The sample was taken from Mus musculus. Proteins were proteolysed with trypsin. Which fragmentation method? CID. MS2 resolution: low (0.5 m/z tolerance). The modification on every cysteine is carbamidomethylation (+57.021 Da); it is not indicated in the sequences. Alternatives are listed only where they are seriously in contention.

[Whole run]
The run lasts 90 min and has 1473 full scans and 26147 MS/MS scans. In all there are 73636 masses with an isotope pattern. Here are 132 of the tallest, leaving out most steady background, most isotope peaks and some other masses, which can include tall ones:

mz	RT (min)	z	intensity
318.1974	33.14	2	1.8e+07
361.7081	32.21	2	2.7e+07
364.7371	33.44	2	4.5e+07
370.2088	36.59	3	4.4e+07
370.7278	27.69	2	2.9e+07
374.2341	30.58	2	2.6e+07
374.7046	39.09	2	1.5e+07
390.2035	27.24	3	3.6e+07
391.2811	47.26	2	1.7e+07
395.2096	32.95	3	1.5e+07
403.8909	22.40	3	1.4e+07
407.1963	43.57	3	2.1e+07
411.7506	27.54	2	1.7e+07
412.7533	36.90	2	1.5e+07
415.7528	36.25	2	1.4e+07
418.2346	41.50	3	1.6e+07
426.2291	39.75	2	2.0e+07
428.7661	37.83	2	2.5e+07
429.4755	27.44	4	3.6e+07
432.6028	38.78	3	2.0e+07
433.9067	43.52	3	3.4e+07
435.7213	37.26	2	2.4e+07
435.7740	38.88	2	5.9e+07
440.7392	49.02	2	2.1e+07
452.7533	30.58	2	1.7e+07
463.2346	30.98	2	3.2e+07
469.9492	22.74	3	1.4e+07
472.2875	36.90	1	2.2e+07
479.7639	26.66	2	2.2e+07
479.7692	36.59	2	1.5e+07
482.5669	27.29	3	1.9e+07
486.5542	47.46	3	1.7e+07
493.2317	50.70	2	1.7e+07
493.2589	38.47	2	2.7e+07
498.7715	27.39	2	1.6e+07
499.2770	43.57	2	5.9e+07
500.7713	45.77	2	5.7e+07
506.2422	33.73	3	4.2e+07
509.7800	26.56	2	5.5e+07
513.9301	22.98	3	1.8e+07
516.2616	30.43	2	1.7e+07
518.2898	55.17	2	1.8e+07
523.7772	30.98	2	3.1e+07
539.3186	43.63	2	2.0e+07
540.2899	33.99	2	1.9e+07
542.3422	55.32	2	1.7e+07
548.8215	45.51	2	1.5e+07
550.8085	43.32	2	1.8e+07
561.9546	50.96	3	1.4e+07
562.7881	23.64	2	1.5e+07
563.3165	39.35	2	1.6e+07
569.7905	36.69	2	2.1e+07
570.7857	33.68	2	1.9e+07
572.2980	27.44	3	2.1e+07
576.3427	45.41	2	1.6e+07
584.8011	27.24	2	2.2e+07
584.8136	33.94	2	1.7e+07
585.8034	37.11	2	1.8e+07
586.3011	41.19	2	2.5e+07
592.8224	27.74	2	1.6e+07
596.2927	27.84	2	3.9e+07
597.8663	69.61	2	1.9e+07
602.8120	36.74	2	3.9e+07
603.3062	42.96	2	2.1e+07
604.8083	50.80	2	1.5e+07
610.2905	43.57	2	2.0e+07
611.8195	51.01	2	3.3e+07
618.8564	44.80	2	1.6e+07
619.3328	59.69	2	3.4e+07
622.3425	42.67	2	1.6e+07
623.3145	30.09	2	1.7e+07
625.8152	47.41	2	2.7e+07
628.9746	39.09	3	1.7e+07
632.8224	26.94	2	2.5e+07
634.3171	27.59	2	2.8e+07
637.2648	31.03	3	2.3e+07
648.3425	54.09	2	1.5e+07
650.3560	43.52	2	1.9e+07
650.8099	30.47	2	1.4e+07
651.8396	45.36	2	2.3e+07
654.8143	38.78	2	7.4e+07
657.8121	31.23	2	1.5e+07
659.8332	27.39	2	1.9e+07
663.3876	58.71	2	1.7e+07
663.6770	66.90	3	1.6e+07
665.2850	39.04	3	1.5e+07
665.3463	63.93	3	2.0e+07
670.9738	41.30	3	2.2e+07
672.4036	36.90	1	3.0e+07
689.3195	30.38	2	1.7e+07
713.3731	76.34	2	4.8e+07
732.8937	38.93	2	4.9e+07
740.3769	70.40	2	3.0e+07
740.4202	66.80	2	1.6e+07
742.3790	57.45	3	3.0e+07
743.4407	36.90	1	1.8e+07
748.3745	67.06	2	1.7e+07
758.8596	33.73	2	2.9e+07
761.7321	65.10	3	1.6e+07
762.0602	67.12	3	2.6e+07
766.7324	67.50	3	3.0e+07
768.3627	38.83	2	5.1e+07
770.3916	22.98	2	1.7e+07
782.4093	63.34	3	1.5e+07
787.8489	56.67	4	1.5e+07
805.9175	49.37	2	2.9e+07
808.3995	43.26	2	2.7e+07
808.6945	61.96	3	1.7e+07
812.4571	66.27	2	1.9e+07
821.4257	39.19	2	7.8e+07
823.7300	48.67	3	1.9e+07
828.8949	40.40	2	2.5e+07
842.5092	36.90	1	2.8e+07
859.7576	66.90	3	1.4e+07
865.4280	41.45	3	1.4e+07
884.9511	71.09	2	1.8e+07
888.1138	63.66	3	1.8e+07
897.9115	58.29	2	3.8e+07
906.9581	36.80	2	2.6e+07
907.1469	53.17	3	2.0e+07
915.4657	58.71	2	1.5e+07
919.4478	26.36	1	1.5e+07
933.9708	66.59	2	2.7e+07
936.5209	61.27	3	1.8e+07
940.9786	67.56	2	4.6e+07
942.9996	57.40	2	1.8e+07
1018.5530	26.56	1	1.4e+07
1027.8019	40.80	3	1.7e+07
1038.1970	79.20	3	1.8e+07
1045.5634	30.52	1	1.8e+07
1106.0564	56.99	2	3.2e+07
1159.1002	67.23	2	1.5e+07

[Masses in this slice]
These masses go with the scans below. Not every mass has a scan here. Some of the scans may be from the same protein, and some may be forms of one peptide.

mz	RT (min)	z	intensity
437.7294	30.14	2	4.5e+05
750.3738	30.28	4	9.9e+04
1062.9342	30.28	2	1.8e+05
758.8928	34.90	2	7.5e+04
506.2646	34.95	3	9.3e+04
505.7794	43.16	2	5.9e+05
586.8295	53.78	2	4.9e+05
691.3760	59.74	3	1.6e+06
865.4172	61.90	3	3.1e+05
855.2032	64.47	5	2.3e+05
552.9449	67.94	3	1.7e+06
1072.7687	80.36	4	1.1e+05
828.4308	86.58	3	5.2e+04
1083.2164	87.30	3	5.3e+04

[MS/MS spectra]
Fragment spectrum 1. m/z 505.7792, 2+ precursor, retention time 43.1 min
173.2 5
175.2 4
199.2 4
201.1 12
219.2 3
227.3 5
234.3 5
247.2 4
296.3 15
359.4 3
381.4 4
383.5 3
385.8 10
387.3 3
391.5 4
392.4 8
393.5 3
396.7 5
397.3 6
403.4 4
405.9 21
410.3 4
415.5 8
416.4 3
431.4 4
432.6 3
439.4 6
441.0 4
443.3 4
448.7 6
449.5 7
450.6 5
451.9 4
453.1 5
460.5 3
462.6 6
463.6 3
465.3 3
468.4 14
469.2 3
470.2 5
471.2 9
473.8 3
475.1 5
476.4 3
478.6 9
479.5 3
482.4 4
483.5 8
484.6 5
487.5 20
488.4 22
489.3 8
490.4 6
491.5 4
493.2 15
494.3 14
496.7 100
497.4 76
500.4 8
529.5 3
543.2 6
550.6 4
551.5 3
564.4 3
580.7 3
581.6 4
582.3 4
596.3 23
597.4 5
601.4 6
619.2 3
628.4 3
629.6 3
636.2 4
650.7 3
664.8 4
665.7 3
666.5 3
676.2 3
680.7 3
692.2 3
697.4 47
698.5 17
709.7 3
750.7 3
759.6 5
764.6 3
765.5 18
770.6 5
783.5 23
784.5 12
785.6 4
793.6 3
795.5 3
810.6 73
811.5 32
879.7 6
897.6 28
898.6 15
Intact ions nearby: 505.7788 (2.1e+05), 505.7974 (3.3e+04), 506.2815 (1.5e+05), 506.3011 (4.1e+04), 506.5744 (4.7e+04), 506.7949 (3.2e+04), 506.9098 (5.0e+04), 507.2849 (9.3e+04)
Ion assignments:
m/z 234.3: y2
m/z 381.4: y3
m/z 468.4: y4
m/z 596.3: y5
m/z 697.4: y6
m/z 810.6: y7
m/z 405.9: y7(2+)
m/z 897.6: y8
m/z 201.1: b2
m/z 415.5: b4
m/z 296.3: b3-18
m/z 397.3: b4-18
m/z 759.6: b7-18
m/z 173.2: a2
m/z 496.7: precursor-18(2+)
m/z 416.4: b4 iso1
m/z 469.2: y4 iso1
m/z 597.4: y5 iso1
m/z 698.5: y6 iso1
m/z 811.5: y7 iso1
m/z 898.6: y8 iso1
Putative peptide: ISLTQSFSK, very strong, 99%

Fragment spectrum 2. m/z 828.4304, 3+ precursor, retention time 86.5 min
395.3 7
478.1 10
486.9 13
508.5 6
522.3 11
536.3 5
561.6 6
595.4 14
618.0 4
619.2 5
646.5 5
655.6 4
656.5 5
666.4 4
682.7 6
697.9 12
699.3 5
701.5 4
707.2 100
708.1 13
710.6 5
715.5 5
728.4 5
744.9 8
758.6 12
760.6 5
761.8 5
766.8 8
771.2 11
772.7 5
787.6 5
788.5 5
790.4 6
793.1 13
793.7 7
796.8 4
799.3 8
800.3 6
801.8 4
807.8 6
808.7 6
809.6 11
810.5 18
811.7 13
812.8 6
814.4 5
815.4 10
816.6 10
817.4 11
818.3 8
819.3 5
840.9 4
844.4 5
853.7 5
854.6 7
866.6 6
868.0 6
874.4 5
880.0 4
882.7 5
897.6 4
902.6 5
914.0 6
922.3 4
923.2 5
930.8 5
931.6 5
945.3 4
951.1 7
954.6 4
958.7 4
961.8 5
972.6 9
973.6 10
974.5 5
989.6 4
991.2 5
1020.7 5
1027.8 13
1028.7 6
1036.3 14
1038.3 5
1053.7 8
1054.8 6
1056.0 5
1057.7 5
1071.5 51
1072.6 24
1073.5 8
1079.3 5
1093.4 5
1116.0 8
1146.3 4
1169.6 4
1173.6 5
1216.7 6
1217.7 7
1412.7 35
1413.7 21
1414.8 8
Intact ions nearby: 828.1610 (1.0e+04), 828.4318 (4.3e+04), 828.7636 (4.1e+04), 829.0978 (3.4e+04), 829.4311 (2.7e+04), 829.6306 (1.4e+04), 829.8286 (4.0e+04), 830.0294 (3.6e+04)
Ion assignments:
m/z 508.5: y4
m/z 595.4: y5
m/z 758.6: y6
m/z 1216.7: y10
m/z 1412.7: y12
m/z 707.2: y12(2+)
m/z 787.6: b7
m/z 972.6: b9
m/z 486.9: b9(2+)
m/z 1071.5: b10
m/z 1027.8: y18-18(2+)
m/z 954.6: b9-18
m/z 1053.7: b10-18
m/z 1036.3: b19-18(2+) or y18(2+)
m/z 1054.8: b10-18 iso1
m/z 1072.6: b10 iso1
m/z 1413.7: y12 iso1
Putative peptide: QAVIDLM[+15.9949]QGVPVTEDLYSIFTK, very strong, 99%

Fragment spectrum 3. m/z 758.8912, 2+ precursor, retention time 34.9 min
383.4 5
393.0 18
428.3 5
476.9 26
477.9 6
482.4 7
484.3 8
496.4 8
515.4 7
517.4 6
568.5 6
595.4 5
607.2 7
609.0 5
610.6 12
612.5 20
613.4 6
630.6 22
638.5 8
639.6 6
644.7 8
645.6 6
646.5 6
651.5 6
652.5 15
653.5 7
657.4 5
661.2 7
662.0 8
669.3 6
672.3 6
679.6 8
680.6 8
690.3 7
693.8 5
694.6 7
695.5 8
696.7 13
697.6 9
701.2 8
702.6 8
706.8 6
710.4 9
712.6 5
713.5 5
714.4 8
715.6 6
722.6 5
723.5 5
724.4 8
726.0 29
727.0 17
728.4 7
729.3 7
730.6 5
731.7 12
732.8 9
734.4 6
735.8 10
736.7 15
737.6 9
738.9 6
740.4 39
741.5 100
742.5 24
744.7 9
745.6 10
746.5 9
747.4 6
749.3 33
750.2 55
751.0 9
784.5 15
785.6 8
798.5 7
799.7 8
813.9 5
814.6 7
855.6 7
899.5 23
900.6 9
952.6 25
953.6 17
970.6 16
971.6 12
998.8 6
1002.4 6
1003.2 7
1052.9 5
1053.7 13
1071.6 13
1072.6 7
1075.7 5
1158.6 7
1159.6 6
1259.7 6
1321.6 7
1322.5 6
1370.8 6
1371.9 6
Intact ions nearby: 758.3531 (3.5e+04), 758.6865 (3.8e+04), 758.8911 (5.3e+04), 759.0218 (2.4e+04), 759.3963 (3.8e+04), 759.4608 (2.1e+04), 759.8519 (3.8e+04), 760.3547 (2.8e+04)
Ion assignments:
m/z 638.5: y5
m/z 798.5: y6
m/z 899.5: y7
m/z 970.6: y8
m/z 1071.6: y9
m/z 1158.6: y10
m/z 1259.7: y11
m/z 630.6: y11(2+)
m/z 1370.8: b13
m/z 952.6: y8-18
m/z 1053.7: y9-18
m/z 428.3: b5-18
m/z 701.2: b8-18
m/z 750.2: precursor-18(2+)
m/z 900.6: y7 iso1
m/z 953.6: y8-18 iso1
m/z 971.6: y8 iso1
m/z 1072.6: y9 iso1
m/z 1159.6: y10 iso1
Putative peptide: GTVTSTATCIQLHK, very strong, 99%

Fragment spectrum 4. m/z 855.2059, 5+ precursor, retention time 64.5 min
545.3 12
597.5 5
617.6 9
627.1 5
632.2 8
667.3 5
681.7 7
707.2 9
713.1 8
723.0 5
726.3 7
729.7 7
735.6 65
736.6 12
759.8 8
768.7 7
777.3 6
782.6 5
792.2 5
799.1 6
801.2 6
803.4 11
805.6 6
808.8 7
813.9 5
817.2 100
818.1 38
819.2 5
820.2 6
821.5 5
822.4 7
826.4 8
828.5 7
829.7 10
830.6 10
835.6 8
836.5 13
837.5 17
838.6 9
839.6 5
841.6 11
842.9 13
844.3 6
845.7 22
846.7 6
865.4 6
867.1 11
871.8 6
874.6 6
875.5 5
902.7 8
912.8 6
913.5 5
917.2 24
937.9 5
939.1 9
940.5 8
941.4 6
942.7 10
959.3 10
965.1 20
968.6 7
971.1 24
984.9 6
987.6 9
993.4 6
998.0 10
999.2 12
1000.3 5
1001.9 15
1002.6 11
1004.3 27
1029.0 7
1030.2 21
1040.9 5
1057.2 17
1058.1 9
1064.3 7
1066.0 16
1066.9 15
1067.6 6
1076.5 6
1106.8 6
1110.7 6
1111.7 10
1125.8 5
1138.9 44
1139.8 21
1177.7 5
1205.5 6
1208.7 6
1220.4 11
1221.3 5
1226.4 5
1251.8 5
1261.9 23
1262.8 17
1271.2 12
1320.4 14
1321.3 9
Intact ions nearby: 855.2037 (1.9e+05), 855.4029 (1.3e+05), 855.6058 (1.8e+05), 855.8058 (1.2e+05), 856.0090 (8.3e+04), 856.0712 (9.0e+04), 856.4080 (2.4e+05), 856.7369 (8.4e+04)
Ion assignments:
m/z 803.4: y7
m/z 940.5: y8
m/z 735.6: y13(2+)
m/z 1004.3: y27(3+)
m/z 777.3: b8
m/z 1076.5: b11
m/z 1138.9: b22(2+)
m/z 1271.2: b24(2+)
m/z 1111.7: b31(3+)
m/z 817.2: b16(2+) or y14(2+)
Putative peptide: GPLGDSHLGEIWVSSPHN[+0.9840]ATGYYTVYGEETLHADHFSAR, very weak, 30% / GPLGDSHLGEIWVSSPHNATGYYTVYGEETLHADHFSAR via the M+1 peak, very weak, 5%

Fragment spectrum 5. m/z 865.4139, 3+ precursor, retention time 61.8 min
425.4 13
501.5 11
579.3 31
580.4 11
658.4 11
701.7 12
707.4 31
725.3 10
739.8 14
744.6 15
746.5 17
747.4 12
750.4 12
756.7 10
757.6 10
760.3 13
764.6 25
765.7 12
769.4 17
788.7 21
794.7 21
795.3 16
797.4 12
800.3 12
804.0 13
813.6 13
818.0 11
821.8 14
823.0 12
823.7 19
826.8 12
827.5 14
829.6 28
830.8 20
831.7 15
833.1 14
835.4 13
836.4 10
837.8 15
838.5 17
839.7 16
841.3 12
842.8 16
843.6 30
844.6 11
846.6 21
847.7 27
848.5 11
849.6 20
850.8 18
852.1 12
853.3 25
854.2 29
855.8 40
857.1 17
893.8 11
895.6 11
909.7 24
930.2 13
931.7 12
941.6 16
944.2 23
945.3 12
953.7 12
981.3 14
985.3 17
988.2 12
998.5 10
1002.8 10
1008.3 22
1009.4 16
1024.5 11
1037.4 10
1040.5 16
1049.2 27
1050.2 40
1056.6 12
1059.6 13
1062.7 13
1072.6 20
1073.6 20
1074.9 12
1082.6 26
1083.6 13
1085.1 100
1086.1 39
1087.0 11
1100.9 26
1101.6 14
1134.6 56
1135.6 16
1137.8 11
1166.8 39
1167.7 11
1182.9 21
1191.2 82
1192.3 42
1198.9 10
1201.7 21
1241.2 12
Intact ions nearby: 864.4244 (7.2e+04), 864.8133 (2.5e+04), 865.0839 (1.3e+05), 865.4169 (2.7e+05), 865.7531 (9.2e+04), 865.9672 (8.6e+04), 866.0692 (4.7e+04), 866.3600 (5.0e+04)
Ion assignments:
m/z 579.3: y4
m/z 707.4: y5
m/z 941.6: y7
m/z 1056.6: y8
m/z 1085.1: y18(2+)
m/z 1134.6: y19(2+)
m/z 1191.2: y20(2+)
m/z 425.4: b4
m/z 909.7: b8
m/z 944.2: b17(2+)
m/z 1008.3: b18(2+)
m/z 1166.8: b20(2+)
m/z 794.7: y13(2+) or y20(3+)
m/z 580.4: y4 iso1
Putative peptide: IVLVAEQRPDASEEDSFQWMSR via the M+1 peak, moderate, 70% / IVLVAEQ[+0.9840]RPDASEEDSFQWMSR, very weak, 10%

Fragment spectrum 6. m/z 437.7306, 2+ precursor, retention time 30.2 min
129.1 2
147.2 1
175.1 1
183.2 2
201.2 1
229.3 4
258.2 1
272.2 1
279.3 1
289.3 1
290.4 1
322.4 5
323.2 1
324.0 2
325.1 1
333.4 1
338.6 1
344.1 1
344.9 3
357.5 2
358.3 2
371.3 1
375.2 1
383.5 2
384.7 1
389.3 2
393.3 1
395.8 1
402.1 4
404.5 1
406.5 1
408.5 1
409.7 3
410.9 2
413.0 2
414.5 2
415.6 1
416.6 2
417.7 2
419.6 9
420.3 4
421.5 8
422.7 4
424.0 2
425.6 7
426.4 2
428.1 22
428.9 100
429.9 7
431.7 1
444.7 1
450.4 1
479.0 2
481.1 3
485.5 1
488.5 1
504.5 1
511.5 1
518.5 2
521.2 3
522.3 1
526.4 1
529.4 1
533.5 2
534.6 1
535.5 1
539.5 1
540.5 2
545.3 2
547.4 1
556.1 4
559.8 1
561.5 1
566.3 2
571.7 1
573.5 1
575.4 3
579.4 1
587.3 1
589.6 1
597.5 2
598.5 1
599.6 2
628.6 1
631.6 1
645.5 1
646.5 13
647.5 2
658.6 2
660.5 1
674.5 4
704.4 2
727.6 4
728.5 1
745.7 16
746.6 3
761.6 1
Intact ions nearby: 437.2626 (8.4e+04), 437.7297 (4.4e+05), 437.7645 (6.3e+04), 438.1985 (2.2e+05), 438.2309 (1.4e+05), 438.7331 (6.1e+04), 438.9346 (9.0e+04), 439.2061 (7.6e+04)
Ion assignments:
m/z 575.4: y5
m/z 674.5: y6
m/z 745.7: y7
m/z 727.6: y7-18
m/z 428.9: precursor-18(2+)
m/z 728.5: y7-18 iso1
m/z 746.6: y7 iso1
Putative peptide: EAVGELEK, moderate, 70% / LSRCNPK, very weak, 10%

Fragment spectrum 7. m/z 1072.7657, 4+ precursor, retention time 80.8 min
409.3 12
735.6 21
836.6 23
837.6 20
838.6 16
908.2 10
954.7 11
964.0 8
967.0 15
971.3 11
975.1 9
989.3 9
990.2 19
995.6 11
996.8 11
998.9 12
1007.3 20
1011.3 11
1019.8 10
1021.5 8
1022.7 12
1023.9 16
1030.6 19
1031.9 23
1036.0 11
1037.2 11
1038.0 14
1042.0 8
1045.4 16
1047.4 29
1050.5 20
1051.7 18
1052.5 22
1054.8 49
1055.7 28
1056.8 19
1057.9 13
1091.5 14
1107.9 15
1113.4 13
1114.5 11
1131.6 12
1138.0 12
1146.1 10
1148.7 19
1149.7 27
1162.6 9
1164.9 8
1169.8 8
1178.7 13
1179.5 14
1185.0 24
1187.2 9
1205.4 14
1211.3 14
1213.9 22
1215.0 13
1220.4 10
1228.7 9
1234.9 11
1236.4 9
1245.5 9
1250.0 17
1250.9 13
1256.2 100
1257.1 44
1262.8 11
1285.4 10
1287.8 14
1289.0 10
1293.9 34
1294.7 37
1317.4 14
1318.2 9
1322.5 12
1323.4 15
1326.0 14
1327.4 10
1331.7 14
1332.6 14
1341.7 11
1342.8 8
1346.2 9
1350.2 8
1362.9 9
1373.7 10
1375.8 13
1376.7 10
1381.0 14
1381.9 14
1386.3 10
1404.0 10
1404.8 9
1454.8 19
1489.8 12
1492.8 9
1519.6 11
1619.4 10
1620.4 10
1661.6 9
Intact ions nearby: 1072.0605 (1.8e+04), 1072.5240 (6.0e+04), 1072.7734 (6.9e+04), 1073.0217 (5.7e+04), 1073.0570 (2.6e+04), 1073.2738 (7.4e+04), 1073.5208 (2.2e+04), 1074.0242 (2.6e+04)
Ion assignments:
m/z 409.3: y3
m/z 735.6: y6
m/z 836.6: y7
m/z 1050.5: y9
m/z 1179.5: y10
m/z 1317.4: y23(2+)
m/z 1381.9: y24(2+)
m/z 1054.8: b11
m/z 1228.7: b13
m/z 1341.7: b14
m/z 908.2: b18(2+)
m/z 1178.7: b23(2+)
m/z 1519.6: b29(2+)
m/z 1619.4: b31(2+)
m/z 1293.9: b25(2+) or b37(3+)
m/z 1454.8: b15 or b28(2+)
m/z 1055.7: b11 iso1
m/z 1342.8: b14 iso1
Putative peptide: EGSTVGVTVSHSSLLAQ[+0.9840]CQALTQACGYTEAETLTNVLDFK via the M+1 peak, very weak, 35% / EGSTVGVTVSHSSLLAQCQALTQ[+0.9840]ACGYTEAETLTNVLDFK via the M+1 peak, very weak, 25% / EGSTVGVTVSHSSLLAQCQ[+0.9840]ALTQACGYTEAETLTNVLDFK via the M+1 peak, very weak, 25%

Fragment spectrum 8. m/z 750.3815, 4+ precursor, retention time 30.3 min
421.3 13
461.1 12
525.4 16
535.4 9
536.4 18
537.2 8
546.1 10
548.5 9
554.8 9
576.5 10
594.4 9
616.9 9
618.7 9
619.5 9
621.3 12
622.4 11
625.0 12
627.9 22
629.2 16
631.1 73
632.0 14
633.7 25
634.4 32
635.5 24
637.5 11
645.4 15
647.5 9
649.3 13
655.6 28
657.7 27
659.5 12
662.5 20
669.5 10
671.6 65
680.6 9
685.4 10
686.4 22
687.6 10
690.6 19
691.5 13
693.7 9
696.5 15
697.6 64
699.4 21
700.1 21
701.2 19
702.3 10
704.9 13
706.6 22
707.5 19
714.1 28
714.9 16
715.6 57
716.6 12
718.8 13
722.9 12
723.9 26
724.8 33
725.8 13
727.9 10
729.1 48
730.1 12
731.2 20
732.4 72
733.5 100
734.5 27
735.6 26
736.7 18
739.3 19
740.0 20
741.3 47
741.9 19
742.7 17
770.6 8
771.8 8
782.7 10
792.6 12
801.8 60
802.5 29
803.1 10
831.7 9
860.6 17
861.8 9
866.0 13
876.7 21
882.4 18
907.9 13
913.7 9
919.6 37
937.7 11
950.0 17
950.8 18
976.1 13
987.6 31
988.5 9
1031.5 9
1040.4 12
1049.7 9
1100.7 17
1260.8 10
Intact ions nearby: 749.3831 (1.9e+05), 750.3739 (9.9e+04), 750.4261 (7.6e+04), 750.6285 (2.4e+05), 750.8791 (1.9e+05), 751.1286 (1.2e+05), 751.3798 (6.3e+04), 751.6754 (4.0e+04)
Ion assignments:
m/z 987.6: y8
m/z 1100.7: y9
m/z 724.8: y12(2+)
m/z 801.8: y14(2+)
m/z 421.3: b3
m/z 950.0: b16(2+)
m/z 671.6: b17(3+)
m/z 988.5: y8 iso1
Putative peptide: TYRPHHQEGYKPGPLHIQEQTEQPK, very strong, 98%

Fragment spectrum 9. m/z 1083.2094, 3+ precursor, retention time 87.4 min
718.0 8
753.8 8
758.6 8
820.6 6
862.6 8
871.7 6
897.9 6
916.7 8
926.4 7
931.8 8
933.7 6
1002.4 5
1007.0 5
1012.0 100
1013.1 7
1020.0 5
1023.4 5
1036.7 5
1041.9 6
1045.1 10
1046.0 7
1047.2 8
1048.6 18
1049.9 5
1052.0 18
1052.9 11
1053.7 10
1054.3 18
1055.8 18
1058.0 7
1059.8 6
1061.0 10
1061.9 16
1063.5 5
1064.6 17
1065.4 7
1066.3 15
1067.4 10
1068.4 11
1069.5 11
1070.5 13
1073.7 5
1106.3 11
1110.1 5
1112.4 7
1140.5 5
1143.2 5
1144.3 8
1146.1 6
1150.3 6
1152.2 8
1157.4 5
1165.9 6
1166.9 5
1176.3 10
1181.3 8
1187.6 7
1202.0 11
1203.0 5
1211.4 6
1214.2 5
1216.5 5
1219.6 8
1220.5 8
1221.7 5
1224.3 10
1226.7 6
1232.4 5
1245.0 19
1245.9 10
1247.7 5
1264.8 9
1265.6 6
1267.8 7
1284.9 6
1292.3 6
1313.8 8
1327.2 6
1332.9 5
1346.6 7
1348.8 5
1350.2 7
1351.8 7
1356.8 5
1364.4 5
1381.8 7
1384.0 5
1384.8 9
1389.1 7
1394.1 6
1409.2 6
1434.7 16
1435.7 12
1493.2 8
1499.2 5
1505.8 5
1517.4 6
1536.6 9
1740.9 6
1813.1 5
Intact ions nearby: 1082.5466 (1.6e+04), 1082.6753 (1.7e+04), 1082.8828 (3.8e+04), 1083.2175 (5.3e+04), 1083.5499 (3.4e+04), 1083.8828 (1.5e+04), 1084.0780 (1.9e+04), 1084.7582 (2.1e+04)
Ion assignments:
m/z 1434.7: y14
m/z 718.0: y14(2+)
m/z 1505.8: y15
m/z 1245.0: y25(2+)
m/z 1740.9: b17
m/z 1536.6: b31(2+)
m/z 1435.7: y14 iso1
Putative peptide: ELEAMALGTPAEAIEITAPEGAFASADTLLSR via the M+2 peak, weak, 45%

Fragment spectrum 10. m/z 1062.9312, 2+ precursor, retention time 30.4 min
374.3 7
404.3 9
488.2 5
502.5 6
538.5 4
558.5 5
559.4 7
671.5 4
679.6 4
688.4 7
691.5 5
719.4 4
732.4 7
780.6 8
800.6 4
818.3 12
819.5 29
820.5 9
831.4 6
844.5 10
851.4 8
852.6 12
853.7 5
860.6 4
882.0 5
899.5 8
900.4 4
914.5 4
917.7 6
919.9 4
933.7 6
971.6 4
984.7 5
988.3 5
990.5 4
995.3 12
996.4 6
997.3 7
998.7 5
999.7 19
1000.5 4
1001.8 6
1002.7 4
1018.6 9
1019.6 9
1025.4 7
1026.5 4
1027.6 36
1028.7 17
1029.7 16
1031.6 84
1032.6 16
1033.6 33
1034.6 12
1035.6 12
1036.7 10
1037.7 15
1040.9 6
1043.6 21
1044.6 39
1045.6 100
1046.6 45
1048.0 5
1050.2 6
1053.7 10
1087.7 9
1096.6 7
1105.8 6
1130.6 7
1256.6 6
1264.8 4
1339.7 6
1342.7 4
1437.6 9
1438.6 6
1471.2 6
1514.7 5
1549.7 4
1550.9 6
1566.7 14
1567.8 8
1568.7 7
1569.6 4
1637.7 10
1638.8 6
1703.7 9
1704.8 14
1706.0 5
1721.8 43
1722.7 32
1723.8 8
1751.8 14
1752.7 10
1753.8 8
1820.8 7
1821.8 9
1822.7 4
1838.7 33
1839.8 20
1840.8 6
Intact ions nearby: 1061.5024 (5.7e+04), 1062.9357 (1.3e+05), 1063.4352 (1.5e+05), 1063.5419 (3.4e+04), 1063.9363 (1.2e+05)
Ion assignments:
m/z 374.3: y4
m/z 488.2: y5
m/z 559.4: y6
m/z 688.4: y7
m/z 851.4: y8
m/z 1721.8: y18
m/z 404.3: b4
m/z 914.5: b10
m/z 1043.6: b11
m/z 1130.6: b12
m/z 1437.6: b15
m/z 1566.7: b16
m/z 1637.7: b17
m/z 1751.8: b18
m/z 1838.7: b19
m/z 1703.7: y18-18
m/z 1704.8: y18-17
m/z 1025.4: b11-18
m/z 1256.6: b14-18
m/z 1820.8: b19-18
m/z 1821.8: b19-17
m/z 1438.6: b15 iso1
m/z 1638.8: b17 iso1
m/z 1706.0: y18-17 iso1
m/z 1722.7: y18 iso1
m/z 1752.7: b18 iso1
m/z 1822.7: b19-17 iso1
m/z 1839.8: b19 iso1
Putative peptide: TSSQPGPGDSESGSYEANSPGN, very strong, 99%

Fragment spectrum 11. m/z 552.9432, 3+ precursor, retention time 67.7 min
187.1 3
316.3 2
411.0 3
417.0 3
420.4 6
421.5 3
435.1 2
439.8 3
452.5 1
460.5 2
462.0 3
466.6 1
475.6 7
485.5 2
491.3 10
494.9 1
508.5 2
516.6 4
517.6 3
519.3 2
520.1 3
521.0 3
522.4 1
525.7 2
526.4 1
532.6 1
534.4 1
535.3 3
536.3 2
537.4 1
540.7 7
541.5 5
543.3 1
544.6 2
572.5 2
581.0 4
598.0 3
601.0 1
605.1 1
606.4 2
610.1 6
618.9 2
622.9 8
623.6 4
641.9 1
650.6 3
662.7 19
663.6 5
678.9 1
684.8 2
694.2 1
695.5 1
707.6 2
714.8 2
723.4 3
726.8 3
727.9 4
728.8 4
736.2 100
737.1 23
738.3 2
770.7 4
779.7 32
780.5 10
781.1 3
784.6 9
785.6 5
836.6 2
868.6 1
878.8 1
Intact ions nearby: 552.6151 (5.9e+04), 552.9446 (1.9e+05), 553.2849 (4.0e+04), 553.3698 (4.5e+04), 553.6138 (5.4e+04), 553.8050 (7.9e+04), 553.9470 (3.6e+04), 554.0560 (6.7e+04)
Ion assignments:
m/z 581.0: y9(2+)
m/z 662.7: y10(2+)
m/z 736.2: y11(2+)
m/z 491.3: y11(3+)
m/z 779.7: y12(2+)
m/z 187.1: b2
Putative peptide: VSFYQLSHFLQCK, strong, 90%

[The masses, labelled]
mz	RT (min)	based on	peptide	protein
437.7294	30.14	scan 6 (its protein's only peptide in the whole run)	EAVGELEK (uncertain)	Ces1f, if the peptide is right (rests on one peptide)
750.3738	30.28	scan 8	TYRPHHQEGYKPGPLHIQEQTEQPK	Gaa
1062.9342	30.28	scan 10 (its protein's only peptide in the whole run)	TSSQPGPGDSESGSYEANSPGN	Dgkh (or a close relative) (rests on one peptide)
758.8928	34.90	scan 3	GTVTSTATCIQLHK	Dip2a
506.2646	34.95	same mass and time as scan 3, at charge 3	GTVTSTATCIQLHK	Dip2a
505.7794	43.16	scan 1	ISLTQSFSK	Dip2a
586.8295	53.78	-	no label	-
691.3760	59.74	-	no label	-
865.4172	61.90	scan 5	IVLVAEQRPDASEEDSFQWMSR via the M+1 peak (modification uncertain)	Dip2a
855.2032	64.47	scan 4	GPLGDSHLGEIWVSSPHN[+0.9840]ATGYYTVYGEETLHADHFSAR (only a guess)	Dip2a, if the peptide is right
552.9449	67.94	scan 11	VSFYQLSHFLQCK	Atp2a2
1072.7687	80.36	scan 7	EGSTVGVTVSHSSLLAQ[+0.9840]CQALTQACGYTEAETLTNVLDFK via the M+1 peak (uncertain)	Dip2a
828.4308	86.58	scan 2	QAVIDLM[+15.9949]QGVPVTEDLYSIFTK	Inpp5f
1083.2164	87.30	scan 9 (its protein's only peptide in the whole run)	ELEAMALGTPAEAIEITAPEGAFASADTLLSR via the M+2 peak (only a guess)	Tacc2, if the peptide is right (rests on one peptide)

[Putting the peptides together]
- Scans 1, 3, 5 and 7: 4 peptides of Disco-interacting protein 2 homolog A (Dip2a, Q8BWT5). These scans cover residues 471-510, 807-828, 963-976 and 1240-1248 of its 1523 residues. Scan 4 may belong here too.